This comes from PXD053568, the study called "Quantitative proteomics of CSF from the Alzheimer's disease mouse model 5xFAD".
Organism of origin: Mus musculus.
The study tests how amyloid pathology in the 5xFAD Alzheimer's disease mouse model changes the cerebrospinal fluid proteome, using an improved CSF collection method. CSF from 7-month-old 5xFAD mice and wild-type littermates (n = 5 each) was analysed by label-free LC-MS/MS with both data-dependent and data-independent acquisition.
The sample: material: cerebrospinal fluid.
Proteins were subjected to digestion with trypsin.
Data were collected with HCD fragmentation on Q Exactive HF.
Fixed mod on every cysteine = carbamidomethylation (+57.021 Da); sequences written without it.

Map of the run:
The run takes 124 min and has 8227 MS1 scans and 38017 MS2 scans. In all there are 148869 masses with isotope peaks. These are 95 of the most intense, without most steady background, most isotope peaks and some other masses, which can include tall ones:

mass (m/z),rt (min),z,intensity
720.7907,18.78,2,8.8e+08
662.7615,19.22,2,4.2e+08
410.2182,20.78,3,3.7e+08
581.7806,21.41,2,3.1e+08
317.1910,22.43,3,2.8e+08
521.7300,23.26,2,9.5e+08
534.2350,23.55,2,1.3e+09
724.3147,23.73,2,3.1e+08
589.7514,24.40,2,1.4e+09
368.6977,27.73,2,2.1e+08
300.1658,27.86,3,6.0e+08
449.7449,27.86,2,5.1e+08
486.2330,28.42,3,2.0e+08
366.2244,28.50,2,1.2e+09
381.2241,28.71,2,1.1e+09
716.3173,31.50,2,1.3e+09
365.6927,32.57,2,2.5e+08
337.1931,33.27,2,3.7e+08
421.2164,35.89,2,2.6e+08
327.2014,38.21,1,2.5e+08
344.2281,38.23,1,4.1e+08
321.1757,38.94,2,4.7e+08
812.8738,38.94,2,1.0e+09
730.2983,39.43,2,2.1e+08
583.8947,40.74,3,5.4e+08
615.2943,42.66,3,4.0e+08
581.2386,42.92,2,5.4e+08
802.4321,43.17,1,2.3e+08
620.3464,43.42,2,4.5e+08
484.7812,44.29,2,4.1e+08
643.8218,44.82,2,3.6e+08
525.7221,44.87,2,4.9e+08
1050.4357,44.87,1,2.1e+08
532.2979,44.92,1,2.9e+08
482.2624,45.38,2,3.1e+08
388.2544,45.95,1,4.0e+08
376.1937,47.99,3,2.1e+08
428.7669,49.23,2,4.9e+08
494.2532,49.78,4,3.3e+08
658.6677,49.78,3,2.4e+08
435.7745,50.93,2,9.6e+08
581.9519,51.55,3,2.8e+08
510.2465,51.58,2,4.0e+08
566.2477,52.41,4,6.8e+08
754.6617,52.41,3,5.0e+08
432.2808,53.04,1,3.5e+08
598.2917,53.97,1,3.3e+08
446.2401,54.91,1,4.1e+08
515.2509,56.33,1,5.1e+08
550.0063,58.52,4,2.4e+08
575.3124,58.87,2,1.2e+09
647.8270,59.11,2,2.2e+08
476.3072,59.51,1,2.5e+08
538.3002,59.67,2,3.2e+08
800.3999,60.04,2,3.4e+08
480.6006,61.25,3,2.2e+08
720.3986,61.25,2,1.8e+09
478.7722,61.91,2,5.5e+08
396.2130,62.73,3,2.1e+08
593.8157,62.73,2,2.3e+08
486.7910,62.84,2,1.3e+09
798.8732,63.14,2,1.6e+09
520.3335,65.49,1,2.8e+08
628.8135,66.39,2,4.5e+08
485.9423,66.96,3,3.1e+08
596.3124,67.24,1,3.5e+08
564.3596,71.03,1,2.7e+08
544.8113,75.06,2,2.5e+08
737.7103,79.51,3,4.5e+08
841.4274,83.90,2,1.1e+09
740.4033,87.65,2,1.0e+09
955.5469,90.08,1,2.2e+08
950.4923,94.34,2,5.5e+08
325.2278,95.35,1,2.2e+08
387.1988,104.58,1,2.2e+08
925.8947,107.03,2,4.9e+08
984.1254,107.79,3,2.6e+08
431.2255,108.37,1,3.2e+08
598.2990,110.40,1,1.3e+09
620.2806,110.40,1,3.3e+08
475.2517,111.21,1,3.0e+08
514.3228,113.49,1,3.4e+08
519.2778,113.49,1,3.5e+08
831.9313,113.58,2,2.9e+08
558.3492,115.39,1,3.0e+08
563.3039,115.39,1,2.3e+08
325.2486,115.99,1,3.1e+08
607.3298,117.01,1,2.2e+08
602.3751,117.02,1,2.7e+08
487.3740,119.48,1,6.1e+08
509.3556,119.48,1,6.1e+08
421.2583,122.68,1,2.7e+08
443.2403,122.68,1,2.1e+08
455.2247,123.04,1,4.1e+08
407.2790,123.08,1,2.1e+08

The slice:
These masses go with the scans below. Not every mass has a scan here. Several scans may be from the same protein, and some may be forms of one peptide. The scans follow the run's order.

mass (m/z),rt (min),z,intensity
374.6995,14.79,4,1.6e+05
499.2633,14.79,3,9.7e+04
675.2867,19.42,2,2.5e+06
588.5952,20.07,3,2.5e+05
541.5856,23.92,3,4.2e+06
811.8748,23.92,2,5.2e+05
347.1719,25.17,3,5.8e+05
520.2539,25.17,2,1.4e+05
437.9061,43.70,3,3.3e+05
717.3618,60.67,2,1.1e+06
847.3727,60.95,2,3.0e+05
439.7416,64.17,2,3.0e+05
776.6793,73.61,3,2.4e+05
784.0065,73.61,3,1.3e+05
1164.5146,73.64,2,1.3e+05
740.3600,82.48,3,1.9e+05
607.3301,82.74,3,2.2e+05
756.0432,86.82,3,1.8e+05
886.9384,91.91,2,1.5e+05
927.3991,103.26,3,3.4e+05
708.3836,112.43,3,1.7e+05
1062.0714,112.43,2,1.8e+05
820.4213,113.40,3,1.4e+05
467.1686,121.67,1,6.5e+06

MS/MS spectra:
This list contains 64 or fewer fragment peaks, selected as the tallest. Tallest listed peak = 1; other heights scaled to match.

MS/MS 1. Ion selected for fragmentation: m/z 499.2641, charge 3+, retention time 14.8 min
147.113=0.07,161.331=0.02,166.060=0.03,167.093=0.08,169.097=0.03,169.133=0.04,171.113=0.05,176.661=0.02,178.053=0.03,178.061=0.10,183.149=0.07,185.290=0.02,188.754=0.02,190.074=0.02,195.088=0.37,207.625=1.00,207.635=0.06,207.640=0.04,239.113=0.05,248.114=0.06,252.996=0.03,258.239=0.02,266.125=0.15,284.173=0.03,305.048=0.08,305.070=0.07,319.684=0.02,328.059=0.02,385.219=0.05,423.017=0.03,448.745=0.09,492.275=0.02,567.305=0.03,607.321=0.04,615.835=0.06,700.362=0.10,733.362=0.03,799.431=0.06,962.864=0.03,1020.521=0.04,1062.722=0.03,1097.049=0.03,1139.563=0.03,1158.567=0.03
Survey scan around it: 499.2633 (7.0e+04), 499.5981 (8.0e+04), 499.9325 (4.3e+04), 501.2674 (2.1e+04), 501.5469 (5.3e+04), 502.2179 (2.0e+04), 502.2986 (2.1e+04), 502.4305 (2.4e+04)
Fragment assignments: 147.11 = y1; 167.09 = a2; 195.09 = b2; 248.11 = b3-H2O; 266.13 = b3; 284.17 = y2; 385.22 = y3; 567.31 = y9^2; 607.32 = y10-NH3^2; 615.84 = y10^2; 733.36 = b7; 1020.52 = y8
Possible identities:
#1 GHAPLEQQHITHK [0.99]

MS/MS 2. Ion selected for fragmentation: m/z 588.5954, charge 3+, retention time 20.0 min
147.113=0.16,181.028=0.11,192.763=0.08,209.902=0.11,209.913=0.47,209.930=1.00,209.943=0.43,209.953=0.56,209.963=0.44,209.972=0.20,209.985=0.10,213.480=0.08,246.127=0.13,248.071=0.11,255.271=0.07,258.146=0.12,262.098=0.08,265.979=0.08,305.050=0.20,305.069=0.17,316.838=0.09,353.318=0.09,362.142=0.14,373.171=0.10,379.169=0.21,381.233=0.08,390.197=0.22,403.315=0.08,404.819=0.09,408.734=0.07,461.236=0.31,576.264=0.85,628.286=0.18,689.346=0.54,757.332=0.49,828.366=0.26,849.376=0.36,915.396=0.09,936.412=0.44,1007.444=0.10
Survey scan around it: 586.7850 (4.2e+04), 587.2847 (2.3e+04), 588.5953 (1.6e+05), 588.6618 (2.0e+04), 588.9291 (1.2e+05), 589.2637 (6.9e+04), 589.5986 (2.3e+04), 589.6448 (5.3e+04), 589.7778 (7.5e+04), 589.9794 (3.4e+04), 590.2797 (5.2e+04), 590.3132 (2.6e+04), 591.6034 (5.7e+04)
Fragment assignments: 147.11 = y1; 248.07 = internal SC; 258.15 = y2-H2O; 373.17 = y3-NH3; 379.17 = b6^2; 390.20 = y3; 461.24 = y4; 576.26 = y5; 628.29 = b5; 689.35 = y6; 757.33 = b6; 828.37 = b7; 849.38 = y7; 915.40 = b8; 936.41 = y8; 1007.44 = y9
Possible identities:
#1 KPCQNEASCIDANEK [0.99]

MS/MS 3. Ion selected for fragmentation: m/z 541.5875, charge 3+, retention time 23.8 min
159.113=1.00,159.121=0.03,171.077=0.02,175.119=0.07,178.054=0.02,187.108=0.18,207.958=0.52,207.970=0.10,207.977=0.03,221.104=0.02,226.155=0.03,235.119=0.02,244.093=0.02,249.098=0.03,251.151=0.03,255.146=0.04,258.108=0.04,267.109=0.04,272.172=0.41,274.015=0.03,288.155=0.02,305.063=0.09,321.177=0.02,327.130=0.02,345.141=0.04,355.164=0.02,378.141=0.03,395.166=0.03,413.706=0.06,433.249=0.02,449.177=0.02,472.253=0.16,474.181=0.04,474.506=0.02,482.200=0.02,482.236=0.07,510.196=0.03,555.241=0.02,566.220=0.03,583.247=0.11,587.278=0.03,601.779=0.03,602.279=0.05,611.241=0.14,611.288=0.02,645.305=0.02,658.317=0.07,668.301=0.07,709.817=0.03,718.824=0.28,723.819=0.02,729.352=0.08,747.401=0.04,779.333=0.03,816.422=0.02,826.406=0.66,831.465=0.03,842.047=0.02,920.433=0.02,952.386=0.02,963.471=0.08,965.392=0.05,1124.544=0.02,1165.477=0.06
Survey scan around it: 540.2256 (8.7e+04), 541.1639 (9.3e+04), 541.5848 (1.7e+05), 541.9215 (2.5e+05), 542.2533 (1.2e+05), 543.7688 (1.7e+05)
Fragment assignments: 159.11 = a2; 175.12 = y1; 187.11 = b2; 235.12 = internal HP; 244.09 = internal DQ; 249.10 = internal EH-H2O; 255.15 = y2-NH3; 258.11 = internal QE; 267.11 = internal EH; 272.17 = y2; 288.16 = b3; 327.13 = internal TDQ-H2O; 345.14 = internal TDQ; 355.16 = internal PAAD; 395.17 = internal QEH; 413.71 = y8^2; 472.25 = y4; 474.18 = internal TDQE; 482.24 = y9^2; 510.20 = internal DQEH; 555.24 = internal PAADAE; 587.28 = y5; 601.78 = y11-H2O^2; 602.28 = y11-NH3^2; 658.32 = y6; 668.30 = y12^2; 709.82 = y13-H2O^2; 718.82 = y13^2; 729.35 = y7; 779.33 = b7-H2O; 826.41 = y8; 963.47 = y9
Possible identities:
#1 SVTDQEHPAADAEPR [0.99]

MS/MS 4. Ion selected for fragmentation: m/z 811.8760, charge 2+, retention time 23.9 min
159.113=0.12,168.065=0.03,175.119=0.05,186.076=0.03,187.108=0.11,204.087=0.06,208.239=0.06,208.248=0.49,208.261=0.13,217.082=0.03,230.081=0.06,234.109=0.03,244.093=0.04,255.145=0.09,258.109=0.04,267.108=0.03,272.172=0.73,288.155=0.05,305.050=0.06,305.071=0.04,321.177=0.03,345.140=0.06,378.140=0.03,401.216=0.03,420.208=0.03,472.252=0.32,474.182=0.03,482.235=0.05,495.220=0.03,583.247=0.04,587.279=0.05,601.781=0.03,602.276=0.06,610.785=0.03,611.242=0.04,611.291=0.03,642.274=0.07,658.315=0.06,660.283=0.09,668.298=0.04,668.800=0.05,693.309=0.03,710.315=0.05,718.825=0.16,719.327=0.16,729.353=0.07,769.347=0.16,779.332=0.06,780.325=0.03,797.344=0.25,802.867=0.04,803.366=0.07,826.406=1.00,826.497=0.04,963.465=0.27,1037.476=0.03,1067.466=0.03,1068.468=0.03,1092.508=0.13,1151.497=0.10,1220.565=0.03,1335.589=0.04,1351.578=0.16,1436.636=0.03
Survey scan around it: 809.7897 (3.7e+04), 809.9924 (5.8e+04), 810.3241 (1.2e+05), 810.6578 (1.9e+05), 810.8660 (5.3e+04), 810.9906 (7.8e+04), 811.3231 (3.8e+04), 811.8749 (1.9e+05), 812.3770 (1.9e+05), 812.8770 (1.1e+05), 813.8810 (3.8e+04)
The same neutral mass as scan 3, in a different charge state and at about the same time. Recurring here: scan 3's y5, y6, y7, y8, y9, y9^2, y12^2 and y13^2.
Fragment assignments: 159.11 = a2; 175.12 = y1; 187.11 = b2; 217.08 = internal TD; 244.09 = internal DQ; 255.15 = y2-NH3; 258.11 = internal QE; 267.11 = internal EH; 272.17 = y2; 288.16 = b3; 345.14 = internal TDQ; 401.22 = y3; 472.25 = y4; 474.18 = internal TDQE; 482.24 = y9^2; 587.28 = y5; 601.78 = y11-H2O^2; 602.28 = y11-NH3^2; 610.79 = y11^2; 611.29 = y11^2 13C; 642.27 = b6-H2O; 658.32 = y6; 660.28 = b6; 668.30 = y12^2; 668.80 = y12^2 13C; 710.32 = y13-NH3^2; 718.83 = y13^2; 719.33 = y13^2 13C; 729.35 = y7; 769.35 = a7; 779.33 = b7-H2O; 797.34 = b7; 802.87 = prec-H2O^2; 803.37 = prec-NH3^2; 826.41 = y8; 963.47 = y9; 1092.51 = y10; 1151.50 = b11; 1220.57 = y11; 1335.59 = y12; 1351.58 = b13; 1436.64 = y13
Possible identities:
#1 SVTDQEHPAADAEPR [0.99]

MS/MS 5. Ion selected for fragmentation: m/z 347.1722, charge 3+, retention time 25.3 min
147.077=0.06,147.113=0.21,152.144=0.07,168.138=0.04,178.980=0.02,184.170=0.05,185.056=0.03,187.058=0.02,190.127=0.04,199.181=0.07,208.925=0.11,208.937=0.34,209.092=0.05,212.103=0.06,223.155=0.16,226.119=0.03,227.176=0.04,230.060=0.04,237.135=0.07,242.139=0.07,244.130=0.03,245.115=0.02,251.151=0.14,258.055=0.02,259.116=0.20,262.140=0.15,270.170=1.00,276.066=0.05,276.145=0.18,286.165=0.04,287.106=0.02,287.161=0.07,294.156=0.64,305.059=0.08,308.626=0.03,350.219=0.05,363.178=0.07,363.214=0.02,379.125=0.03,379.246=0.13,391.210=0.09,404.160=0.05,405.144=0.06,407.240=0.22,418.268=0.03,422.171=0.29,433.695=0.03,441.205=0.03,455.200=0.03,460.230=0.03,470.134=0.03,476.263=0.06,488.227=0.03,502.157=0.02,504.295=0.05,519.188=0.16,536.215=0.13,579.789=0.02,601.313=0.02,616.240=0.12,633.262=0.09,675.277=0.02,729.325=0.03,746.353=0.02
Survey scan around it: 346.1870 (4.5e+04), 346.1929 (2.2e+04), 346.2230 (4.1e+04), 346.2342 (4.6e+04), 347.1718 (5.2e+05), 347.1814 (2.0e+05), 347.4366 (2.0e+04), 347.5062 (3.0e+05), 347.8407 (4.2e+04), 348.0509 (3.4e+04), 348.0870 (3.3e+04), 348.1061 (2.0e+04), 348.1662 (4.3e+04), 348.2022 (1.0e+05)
Fragment assignments: 147.11 = y1; 212.10 = internal PN; 223.16 = internal HI-CO; 237.14 = internal VH; 244.13 = y2-H2O; 245.12 = y2-NH3; 251.15 = internal HI; 262.14 = y2; 276.07 = internal CD; 276.15 = b3-H2O; 294.16 = b3; 308.63 = y5-NH3^2; 350.22 = internal VHI; 379.25 = a4; 404.16 = y3-H2O; 405.14 = y3-NH3; 407.24 = b4; 422.17 = y3; 433.70 = y7-NH3^2; 504.30 = b5; 519.19 = y4-NH3; 536.22 = y4; 601.31 = b6-NH3; 616.24 = y5-NH3; 633.26 = y5; 729.33 = y6-NH3; 746.35 = y6
Possible identities:
#1 GVHIPNCDK [0.99]

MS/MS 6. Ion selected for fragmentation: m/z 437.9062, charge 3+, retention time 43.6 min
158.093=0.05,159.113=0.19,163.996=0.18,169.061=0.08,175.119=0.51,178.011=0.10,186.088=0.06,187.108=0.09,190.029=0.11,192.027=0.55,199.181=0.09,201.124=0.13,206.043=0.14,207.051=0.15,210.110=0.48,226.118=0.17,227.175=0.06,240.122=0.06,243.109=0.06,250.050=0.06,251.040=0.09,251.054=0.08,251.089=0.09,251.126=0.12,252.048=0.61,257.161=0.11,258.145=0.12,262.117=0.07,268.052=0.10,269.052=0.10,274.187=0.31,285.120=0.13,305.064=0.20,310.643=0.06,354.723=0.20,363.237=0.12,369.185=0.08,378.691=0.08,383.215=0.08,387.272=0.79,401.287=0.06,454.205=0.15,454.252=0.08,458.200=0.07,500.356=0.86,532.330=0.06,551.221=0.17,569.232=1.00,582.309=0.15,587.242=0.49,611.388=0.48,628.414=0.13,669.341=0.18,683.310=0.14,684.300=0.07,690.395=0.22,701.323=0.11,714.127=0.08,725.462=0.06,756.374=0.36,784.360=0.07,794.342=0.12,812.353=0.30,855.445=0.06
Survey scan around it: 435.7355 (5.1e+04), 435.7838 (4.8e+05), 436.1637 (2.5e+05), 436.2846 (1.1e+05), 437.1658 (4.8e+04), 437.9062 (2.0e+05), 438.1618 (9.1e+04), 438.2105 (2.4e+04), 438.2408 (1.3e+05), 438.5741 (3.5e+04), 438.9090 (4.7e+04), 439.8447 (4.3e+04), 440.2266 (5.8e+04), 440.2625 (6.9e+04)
Fragment assignments: 158.09 = y1-NH3; 169.06 = b2-H2O; 175.12 = y1; 199.18 = internal LL-CO; 226.12 = internal PQ; 227.18 = internal LL; 257.16 = y2-NH3; 274.19 = y2; 285.12 = b5-H2O^2; 354.72 = y6-NH3^2; 363.24 = y6^2; 387.27 = y3; 454.21 = b4-H2O; 458.20 = internal GRED; 500.36 = y4; 569.23 = b5-H2O; 587.24 = b5; 611.39 = y5-NH3; 628.41 = y5; 684.30 = b6; 725.46 = y6; 784.36 = a7; 794.34 = b7-H2O; 812.35 = b7
Possible identities:
#1 EGREDPQLLVR [0.99]

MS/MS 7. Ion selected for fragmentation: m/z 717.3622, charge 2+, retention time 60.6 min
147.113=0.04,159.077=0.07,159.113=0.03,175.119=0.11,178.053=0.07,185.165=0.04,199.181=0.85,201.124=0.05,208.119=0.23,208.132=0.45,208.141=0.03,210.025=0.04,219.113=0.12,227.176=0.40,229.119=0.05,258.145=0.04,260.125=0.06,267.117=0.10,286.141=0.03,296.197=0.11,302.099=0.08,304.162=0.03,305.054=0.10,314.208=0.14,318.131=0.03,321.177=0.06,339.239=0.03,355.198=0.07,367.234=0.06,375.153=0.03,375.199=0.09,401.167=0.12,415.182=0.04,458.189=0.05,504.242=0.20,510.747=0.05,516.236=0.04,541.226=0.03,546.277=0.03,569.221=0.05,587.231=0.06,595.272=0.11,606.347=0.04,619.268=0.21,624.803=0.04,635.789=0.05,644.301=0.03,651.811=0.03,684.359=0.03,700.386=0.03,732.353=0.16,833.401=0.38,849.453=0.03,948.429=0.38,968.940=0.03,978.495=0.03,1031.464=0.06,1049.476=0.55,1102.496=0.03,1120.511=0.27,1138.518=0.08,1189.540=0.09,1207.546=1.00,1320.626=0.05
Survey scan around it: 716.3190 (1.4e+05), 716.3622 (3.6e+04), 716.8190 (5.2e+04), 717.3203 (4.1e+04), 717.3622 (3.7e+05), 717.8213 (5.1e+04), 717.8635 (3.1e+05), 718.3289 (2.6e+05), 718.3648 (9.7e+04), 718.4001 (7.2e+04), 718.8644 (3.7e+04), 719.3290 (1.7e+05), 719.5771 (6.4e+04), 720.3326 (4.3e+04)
Fragment assignments: 159.08 = internal SA; 175.12 = y1; 199.18 = a2; 201.12 = internal LS; 227.18 = b2; 229.12 = internal LD; 260.13 = internal SAT; 296.20 = b3-H2O; 304.16 = y2; 314.21 = b3; 318.13 = internal TDT; 367.23 = b4-H2O; 375.15 = internal SATD; 375.20 = y3; 504.24 = y4; 516.24 = y9-H2O^2; 595.27 = y11-H2O^2; 619.27 = y5; 651.81 = y12-H2O^2; 684.36 = b7-H2O; 732.35 = y6; 833.40 = y7; 948.43 = y8; 1031.46 = y9-H2O; 1049.48 = y9; 1102.50 = y10-H2O; 1120.51 = y10; 1189.54 = y11-H2O; 1207.55 = y11; 1320.63 = y12
Possible identities:
#1 LLSATDTLDEAER [0.99]

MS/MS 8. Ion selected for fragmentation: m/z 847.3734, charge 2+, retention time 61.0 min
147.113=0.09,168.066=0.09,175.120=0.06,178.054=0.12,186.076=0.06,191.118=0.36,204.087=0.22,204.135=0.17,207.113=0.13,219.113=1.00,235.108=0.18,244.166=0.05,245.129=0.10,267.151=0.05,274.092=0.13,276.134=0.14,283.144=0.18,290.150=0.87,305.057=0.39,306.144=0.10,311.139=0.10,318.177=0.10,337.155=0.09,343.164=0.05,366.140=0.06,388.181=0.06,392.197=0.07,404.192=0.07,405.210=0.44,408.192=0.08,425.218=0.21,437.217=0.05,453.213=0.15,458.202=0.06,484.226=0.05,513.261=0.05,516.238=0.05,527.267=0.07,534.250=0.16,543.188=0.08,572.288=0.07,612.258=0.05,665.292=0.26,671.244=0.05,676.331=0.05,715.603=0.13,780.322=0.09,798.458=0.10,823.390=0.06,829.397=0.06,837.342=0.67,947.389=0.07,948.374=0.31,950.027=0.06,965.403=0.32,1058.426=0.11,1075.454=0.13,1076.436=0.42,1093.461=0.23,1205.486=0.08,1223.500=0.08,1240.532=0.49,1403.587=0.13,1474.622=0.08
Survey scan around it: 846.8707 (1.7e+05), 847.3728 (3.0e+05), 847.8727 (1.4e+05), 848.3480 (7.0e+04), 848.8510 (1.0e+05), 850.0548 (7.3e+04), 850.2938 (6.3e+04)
Fragment assignments: no assignments
Possible identities: no peptide assigned

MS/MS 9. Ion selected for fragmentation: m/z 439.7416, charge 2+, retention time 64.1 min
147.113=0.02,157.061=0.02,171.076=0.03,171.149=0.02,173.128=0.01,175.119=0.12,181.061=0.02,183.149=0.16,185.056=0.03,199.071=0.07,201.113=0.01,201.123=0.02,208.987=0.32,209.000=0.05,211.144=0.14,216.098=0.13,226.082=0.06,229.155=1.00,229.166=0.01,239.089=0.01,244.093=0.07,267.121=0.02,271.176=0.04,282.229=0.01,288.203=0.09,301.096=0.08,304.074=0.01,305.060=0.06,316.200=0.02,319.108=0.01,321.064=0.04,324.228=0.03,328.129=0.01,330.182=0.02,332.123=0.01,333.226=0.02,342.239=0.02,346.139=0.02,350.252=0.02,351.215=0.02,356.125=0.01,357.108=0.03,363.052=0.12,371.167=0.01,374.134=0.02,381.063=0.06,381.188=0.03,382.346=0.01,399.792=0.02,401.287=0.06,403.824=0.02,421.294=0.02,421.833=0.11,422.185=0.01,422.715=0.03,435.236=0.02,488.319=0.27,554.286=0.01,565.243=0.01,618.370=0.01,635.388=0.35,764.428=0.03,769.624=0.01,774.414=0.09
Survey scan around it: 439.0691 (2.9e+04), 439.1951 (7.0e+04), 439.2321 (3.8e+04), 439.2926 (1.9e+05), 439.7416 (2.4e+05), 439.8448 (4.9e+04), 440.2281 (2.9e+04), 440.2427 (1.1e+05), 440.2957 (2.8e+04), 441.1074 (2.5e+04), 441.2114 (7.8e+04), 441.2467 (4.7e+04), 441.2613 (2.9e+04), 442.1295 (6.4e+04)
Fragment assignments: 175.12 = y1; 216.10 = a2; 226.08 = b2-H2O; 244.09 = b2; 271.18 = y2-NH3; 288.20 = y2; 374.13 = b3-NH3; 401.29 = y3; 488.32 = y4; 635.39 = y5; 764.43 = y6
Possible identities:
#1 NEFSILR [0.99]

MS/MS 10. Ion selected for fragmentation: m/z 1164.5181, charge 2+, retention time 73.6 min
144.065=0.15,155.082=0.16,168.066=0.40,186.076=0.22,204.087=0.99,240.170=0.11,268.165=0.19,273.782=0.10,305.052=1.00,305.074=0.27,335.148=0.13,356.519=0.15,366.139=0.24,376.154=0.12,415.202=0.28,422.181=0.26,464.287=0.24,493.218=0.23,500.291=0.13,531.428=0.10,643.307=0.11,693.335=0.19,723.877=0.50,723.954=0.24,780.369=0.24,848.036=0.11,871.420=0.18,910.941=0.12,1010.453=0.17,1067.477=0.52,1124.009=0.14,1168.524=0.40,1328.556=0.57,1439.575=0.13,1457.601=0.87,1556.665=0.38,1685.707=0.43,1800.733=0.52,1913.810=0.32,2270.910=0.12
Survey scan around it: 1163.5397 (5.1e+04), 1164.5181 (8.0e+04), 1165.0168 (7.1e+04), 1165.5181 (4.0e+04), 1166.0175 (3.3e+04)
Fragment assignments: 155.08 = b2; 240.17 = a3; 268.17 = b3; 335.15 = y2; 376.15 = internal M(+15.99)LD; 415.20 = b4; 422.18 = y3; 464.29 = b5-CH4SO; 493.22 = y4; 643.31 = b6; 693.34 = y6; 780.37 = y7; 871.42 = b8; 1010.45 = y9; 1067.48 = y10; 1168.52 = y11; 1328.56 = y12; 1439.58 = y13-H2O; 1457.60 = y13; 1556.67 = y14; 1685.71 = y15; 1800.73 = y16; 1913.81 = y17
Possible identities:
#1 GPIM(+15.99)LDEVECTGTESSLASCR [0.99]

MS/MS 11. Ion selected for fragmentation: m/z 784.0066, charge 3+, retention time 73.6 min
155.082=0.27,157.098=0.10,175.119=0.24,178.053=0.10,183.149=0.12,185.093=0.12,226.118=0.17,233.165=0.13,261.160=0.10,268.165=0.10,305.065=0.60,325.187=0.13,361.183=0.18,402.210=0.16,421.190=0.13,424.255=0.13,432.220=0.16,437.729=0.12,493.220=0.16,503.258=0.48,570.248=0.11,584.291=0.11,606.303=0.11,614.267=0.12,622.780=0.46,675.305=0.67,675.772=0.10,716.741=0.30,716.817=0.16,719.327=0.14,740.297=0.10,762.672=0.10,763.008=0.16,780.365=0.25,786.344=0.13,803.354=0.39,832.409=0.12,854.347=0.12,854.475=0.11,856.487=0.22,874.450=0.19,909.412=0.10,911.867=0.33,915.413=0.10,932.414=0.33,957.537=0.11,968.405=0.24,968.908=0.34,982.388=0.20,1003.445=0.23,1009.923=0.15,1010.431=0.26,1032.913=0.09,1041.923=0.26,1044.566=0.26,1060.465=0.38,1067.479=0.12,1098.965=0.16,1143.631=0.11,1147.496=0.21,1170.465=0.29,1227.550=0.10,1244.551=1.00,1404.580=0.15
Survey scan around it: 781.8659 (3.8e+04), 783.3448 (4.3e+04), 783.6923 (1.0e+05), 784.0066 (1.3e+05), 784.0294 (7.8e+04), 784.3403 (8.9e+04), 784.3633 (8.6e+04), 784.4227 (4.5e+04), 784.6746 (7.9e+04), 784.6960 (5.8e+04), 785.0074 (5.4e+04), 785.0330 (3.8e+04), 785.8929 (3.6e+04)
Relative to scan 10, the neutral mass is about 21.98 Da heavier. The peaks in common include scan 10's b2, b3, y4, y7 and y10.
Fragment assignments: 155.08 = b2; 175.12 = y1; 268.17 = b3; 493.22 = y4; 606.30 = y5; 740.30 = y13^2; 762.67 = prec-CH4SO^3; 763.01 = prec-CH4SO^3 13C; 780.37 = y7; 854.35 = y15^2; 909.41 = y8; 911.87 = y16^2; 968.41 = y17^2; 968.91 = y17^2 13C; 1009.92 = y18-CH4SO^2; 1010.43 = y18-CH4SO^2 13C; 1032.91 = y18-H2O^2; 1041.92 = y18^2; 1067.48 = y10
Possible identities:
#1 GPIM(+15.99)LDEVECTGTESSLASCR + a sodium ion in place of a proton (+21.982 Da) (site open) [0.90]

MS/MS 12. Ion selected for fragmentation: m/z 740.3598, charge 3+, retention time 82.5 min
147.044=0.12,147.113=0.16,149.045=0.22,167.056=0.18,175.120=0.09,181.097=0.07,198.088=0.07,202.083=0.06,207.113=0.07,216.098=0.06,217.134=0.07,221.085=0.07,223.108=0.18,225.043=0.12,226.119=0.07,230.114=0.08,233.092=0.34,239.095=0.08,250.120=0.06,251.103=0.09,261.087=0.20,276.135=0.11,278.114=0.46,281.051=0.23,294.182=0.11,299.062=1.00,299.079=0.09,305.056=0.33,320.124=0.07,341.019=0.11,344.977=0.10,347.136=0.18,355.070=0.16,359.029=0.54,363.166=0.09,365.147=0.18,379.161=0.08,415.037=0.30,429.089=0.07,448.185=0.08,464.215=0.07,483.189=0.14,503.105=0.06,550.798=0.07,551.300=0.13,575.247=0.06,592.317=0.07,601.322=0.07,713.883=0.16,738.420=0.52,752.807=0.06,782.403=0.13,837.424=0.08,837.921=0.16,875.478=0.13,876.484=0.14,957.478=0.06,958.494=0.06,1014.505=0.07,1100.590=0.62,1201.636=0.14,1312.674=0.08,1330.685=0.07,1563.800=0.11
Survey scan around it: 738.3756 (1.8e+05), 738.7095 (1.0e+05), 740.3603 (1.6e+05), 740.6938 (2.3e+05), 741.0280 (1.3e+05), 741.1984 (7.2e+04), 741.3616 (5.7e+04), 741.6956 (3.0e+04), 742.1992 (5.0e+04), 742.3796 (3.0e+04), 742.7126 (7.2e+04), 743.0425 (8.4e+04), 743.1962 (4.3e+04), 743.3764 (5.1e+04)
Fragment assignments: 147.11 = y1; 250.12 = a2; 261.09 = b2-NH3; 278.11 = b2; 294.18 = y2; 347.14 = b3-H2O; 363.17 = internal QSF; 365.15 = b3; 379.16 = internal SYQ; 464.22 = internal SFQT; 550.80 = y9^2; 592.32 = y10-H2O^2; 601.32 = y10^2; 738.42 = y6; 782.40 = y13^2; 837.42 = y14-H2O^2; 837.92 = y14-NH3^2; 875.48 = y7; 876.48 = y7 13C; 1100.59 = y9; 1201.64 = y10; 1312.67 = y11-NH3; 1563.80 = y13
Possible identities:
#1 YNSYQSFQTPQHPSFLFK [0.99]

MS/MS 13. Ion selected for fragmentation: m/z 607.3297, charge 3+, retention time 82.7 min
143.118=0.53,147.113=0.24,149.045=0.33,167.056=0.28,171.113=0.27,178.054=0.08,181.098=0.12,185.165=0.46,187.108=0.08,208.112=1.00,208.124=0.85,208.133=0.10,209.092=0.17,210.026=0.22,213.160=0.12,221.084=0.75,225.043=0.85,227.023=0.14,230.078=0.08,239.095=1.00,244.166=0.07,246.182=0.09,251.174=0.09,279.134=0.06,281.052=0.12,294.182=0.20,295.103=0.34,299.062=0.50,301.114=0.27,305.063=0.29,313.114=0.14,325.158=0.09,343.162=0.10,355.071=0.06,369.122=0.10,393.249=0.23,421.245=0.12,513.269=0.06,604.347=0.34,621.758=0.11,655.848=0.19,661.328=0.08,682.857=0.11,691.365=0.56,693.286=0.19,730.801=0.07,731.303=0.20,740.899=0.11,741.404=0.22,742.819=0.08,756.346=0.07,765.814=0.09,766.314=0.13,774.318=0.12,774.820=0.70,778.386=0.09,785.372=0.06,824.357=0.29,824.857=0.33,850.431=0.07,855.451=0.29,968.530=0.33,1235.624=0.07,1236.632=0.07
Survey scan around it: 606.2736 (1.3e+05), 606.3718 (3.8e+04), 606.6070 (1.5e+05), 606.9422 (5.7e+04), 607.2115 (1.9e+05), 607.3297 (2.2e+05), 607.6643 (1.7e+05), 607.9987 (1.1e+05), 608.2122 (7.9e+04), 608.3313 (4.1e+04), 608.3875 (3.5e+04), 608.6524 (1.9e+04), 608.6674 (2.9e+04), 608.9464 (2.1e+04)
Fragment assignments: 147.11 = y1; 209.09 = b2-H2O; 246.18 = y2; 393.25 = y3; 421.25 = b4-H2O; 604.35 = y5; 655.85 = y11^2; 682.86 = y12-NH3^2; 691.37 = y12^2; 740.90 = y13^2; 741.40 = y6; 855.45 = y7; 968.53 = y8
Possible identities:
#1 EPLVANDILNHPNFVK [0.99]

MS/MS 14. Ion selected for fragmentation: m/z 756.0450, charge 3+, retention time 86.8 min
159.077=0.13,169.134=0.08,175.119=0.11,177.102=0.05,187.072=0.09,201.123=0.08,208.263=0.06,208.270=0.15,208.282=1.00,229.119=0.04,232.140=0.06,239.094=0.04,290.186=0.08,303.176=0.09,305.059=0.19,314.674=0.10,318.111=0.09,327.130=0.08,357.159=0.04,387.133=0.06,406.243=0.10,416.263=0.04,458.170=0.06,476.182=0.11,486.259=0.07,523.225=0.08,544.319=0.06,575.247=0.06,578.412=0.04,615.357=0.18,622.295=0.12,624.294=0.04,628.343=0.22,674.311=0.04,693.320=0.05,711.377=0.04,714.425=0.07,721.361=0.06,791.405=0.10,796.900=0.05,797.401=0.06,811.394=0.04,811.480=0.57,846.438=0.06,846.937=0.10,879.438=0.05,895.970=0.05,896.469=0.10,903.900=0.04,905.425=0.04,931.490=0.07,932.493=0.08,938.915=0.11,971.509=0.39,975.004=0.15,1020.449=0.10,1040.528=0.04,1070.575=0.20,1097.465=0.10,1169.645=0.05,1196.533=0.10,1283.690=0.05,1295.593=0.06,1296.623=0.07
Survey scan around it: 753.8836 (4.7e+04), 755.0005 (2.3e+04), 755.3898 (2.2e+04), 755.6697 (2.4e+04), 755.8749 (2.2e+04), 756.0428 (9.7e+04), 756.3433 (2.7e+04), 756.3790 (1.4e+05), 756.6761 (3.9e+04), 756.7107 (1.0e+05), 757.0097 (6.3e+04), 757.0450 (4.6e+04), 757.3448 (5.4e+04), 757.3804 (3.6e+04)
Fragment assignments: 159.08 = a2; 175.12 = y1; 187.07 = b2; 232.14 = y2; 303.18 = y3; 318.11 = b3; 357.16 = internal VCP; 387.13 = b4-H2O; 406.24 = y8^2; 416.26 = y4; 458.17 = b5-H2O; 476.18 = b5; 486.26 = y9^2; 544.32 = y5; 575.25 = b6; 615.36 = y6; 674.31 = b7; 714.43 = y7; 796.90 = y15^2; 797.40 = y15^2 13C; 811.48 = y8; 846.44 = y16^2; 846.94 = y16^2 13C; 895.97 = y17^2; 896.47 = y17^2 13C; 931.49 = y18^2; 971.51 = y9; 975.00 = y19^2; 1040.53 = y20^2; 1070.58 = y10; 1097.47 = b11; 1169.65 = y11; 1196.53 = b12; 1283.69 = y12; 1295.59 = b13
Possible identities:
#1 DAMSAVVGDHNVVCPVAQLAGR [0.99]

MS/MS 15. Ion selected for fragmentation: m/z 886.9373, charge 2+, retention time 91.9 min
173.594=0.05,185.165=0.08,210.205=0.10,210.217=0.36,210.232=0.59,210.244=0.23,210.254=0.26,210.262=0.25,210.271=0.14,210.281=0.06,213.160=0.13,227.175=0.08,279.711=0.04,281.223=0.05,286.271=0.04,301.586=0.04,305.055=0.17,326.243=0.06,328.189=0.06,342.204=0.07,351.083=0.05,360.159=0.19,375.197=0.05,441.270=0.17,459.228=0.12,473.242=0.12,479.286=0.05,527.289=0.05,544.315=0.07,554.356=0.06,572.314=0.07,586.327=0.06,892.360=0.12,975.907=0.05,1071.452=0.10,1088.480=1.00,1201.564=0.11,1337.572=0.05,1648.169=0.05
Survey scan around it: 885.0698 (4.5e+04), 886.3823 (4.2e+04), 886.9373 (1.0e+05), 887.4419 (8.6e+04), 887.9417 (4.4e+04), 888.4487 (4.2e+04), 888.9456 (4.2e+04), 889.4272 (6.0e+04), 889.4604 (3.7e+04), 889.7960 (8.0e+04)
Fragment assignments: 185.17 = a2; 213.16 = b2; 342.20 = internal DLL; 360.16 = internal LMD; 375.20 = y4; 459.23 = b4; 473.24 = internal LMDL; 544.32 = a5; 572.31 = b5; 892.36 = y8; 1071.45 = y10-NH3; 1088.48 = y10; 1201.56 = y11
Possible identities:
#1 VLMDLLPVCNQDGGNK [0.90]

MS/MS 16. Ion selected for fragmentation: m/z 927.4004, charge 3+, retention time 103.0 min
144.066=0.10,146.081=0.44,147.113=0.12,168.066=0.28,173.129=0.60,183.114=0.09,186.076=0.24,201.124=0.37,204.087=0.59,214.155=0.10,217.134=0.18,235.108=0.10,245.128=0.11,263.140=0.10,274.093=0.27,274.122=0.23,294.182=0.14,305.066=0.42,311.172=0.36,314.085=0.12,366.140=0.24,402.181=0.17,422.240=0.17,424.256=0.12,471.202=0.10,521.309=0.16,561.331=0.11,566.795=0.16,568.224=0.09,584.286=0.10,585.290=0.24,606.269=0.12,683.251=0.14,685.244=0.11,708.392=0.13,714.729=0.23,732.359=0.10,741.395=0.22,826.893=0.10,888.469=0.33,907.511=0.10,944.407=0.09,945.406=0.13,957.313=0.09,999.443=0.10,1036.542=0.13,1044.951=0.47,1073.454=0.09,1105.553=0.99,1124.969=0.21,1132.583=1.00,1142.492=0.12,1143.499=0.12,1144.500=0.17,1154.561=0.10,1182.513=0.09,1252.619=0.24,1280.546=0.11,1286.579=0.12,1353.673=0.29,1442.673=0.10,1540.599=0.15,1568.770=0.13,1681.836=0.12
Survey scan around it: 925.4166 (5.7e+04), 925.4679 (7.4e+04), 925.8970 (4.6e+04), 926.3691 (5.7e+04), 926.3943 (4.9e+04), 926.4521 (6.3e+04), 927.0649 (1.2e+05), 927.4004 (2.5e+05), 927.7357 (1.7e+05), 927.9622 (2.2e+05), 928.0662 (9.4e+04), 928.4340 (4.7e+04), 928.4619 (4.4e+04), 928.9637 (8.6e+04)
Fragment assignments: no assignments
Possible identities: none found

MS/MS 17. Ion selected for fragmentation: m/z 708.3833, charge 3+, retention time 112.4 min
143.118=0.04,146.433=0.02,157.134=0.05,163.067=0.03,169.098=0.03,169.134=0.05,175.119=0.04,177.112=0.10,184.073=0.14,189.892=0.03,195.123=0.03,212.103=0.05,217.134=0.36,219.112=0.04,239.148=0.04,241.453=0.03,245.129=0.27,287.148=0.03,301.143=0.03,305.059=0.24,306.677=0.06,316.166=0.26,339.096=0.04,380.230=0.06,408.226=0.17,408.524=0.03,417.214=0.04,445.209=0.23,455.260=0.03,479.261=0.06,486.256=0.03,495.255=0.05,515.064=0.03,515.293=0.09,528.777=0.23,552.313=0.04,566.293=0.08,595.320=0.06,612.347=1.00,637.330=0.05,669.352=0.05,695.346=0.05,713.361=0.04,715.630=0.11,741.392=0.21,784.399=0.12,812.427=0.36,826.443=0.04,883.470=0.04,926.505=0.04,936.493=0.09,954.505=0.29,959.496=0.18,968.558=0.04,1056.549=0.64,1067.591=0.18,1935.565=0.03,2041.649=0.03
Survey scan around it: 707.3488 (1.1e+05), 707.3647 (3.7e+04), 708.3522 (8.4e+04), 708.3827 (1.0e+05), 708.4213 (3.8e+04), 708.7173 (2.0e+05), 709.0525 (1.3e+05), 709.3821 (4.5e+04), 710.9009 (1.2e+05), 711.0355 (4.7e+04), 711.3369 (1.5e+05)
Fragment assignments: 169.10 = b2; 175.12 = y1; 212.10 = internal PGG; 217.13 = internal PF-CO; 219.11 = internal AF; 245.13 = internal PF; 306.68 = y6^2; 316.17 = internal PFA; 408.23 = internal PGGPV; 445.21 = internal PFAE; 479.26 = b6; 495.26 = internal PGGPVS; 515.29 = y5; 528.78 = y10^2; 566.29 = b7; 595.32 = y6-NH3; 612.35 = y6; 637.33 = b8; 741.39 = y7; 784.40 = b9; 812.43 = y8; 926.51 = a11; 936.49 = b11-H2O; 954.51 = b11; 959.50 = y9; 1056.55 = y10; 1067.59 = b12
Possible identities:
#1 APGGPVSAFLGIPFAEPPVGSR [0.99]

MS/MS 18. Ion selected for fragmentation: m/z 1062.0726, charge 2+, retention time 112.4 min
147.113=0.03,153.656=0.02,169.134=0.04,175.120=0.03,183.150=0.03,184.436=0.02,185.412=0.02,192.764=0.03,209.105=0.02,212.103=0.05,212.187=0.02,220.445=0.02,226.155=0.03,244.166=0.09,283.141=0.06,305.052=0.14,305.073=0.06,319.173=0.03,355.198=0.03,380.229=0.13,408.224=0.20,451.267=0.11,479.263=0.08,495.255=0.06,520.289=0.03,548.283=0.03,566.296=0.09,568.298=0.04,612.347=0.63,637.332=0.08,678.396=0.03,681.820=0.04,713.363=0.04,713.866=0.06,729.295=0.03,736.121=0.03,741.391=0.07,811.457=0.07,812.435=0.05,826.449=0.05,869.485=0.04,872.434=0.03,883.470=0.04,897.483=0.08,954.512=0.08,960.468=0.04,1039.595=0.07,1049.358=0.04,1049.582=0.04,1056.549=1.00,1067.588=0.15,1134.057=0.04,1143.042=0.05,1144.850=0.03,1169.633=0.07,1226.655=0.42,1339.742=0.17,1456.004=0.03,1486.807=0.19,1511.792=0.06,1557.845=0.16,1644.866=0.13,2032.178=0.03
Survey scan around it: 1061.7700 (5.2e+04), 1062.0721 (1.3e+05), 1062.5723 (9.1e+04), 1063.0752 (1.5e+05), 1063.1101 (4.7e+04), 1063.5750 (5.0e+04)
Same neutral mass as scan 17, at another charge and at about the same time. Shared peaks include that scan's b8, b11, b12, y1, y6, y7, y8 and y10.
Fragment assignments: 175.12 = y1; 212.10 = internal PGG; 283.14 = b4; 319.17 = y3; 355.20 = internal PVSA; 408.22 = internal PGGPV; 451.27 = a6; 479.26 = b6; 495.26 = internal PGGPVS; 548.28 = b7-H2O; 566.30 = b7; 612.35 = y6; 637.33 = b8; 741.39 = y7; 812.44 = y8; 869.49 = a10; 897.48 = b10; 954.51 = b11; 1039.60 = a12; 1049.58 = b12-H2O; 1056.55 = y10; 1067.59 = b12; 1169.63 = y11; 1226.66 = y12; 1339.74 = y13; 1486.81 = y14; 1511.79 = b16; 1557.85 = y15; 1644.87 = y16
Possible identities:
#1 APGGPVSAFLGIPFAEPPVGSR [0.99]

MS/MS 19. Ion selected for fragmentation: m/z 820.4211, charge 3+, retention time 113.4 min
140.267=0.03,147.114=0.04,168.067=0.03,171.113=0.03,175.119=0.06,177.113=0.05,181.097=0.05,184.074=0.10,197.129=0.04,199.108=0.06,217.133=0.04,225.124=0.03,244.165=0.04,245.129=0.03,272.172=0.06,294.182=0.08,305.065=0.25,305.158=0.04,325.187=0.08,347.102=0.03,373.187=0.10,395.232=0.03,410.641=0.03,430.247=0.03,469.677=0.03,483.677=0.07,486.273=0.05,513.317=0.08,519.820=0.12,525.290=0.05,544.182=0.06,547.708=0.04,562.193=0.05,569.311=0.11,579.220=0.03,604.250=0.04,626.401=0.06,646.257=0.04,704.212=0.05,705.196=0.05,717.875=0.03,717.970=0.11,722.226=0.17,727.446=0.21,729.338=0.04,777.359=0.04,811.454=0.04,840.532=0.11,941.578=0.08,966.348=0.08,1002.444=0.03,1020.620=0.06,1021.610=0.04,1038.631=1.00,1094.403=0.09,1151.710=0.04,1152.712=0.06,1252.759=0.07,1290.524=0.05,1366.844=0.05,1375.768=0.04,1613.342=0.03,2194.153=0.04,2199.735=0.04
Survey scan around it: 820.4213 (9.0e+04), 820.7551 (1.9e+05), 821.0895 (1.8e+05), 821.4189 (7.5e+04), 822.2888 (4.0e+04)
Fragment assignments: 171.11 = internal PT-CO; 175.12 = y1; 181.10 = internal PT-H2O; 199.11 = internal PT; 217.13 = internal PF-CO; 245.13 = internal PF; 272.17 = y2; 347.10 = b3; 373.19 = internal PFQ; 486.27 = internal PFQL; 513.32 = y4; 519.82 = y9^2; 544.18 = b5-H2O; 562.19 = b5; 626.40 = y5; 704.21 = b6-H2O; 705.20 = b6-NH3; 722.23 = b6; 727.45 = y6; 840.53 = y7; 941.58 = y8; 966.35 = b8; 1020.62 = y9-H2O; 1021.61 = y9-NH3; 1038.63 = y9; 1094.40 = b9; 1151.71 = y10; 1152.71 = y10 13C; 1252.76 = y11; 1290.52 = b11-H2O
Possible identities:
#1 CEGSQCPFQLTLPTLTIQLPR [0.99]

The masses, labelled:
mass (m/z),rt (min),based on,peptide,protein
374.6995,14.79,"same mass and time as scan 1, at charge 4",GHAPLEQQHITHK,Cachd1
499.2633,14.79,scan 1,GHAPLEQQHITHK,Cachd1
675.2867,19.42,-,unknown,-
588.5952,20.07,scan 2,KPCQNEASCIDANEK,Dner
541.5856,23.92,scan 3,SVTDQEHPAADAEPR,Dner
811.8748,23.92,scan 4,SVTDQEHPAADAEPR,Dner
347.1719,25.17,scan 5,GVHIPNCDK,Igfbp3
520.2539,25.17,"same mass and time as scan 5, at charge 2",GVHIPNCDK,Igfbp3
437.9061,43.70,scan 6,EGREDPQLLVR,Ache
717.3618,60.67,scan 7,LLSATDTLDEAER,Ache
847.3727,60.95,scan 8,unknown,-
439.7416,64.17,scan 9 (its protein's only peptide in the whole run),NEFSILR,Atp6ap2 (rests on one peptide)
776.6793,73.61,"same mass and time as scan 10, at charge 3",GPIM(+15.99)LDEVECTGTESSLASCR,Lgals3bp
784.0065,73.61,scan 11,"GPIM(+15.99)LDEVECTGTESSLASCR and a sodium ion in place of a proton (+21.982 Da), position not fixed by the fragments",Lgals3bp
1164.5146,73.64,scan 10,GPIM(+15.99)LDEVECTGTESSLASCR,Lgals3bp
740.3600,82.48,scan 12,YNSYQSFQTPQHPSFLFK,Lgals3bp
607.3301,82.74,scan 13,EPLVANDILNHPNFVK,Cachd1
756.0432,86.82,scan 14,DAMSAVVGDHNVVCPVAQLAGR,Ache
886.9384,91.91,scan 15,VLMDLLPVCNQDGGNK,Cachd1
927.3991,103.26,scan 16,unknown,-
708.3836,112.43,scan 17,APGGPVSAFLGIPFAEPPVGSR,Ache
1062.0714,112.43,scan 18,APGGPVSAFLGIPFAEPPVGSR,Ache
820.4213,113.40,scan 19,CEGSQCPFQLTLPTLTIQLPR,Fgl2
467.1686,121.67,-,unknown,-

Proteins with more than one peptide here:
- Scans 1, 13 and 15: 3 peptides of VWFA and cache domain-containing protein 1 (Cachd1, Q6PDJ1). These scans cover residues 834-849 and 872-900 of its 1288 residues.
- Scans 2, 3 and 4: 2 peptides of Delta and Notch-like epidermal growth factor-related receptor (Dner, Q8JZM4). These scans cover residues 63-77 and 356-370 of its 737 residues.
- Scans 6, 7, 14, 17 and 18: 4 peptides of Acetylcholinesterase (Ache, P21836). These scans cover residues 32-42, 55-76, 427-448 and 570-582 of its 614 residues.
- Scans 10, 11 and 12: 2 peptides of Galectin-3-binding protein (Lgals3bp, Q07797). These scans cover residues 84-104 and 447-464 of its 577 residues.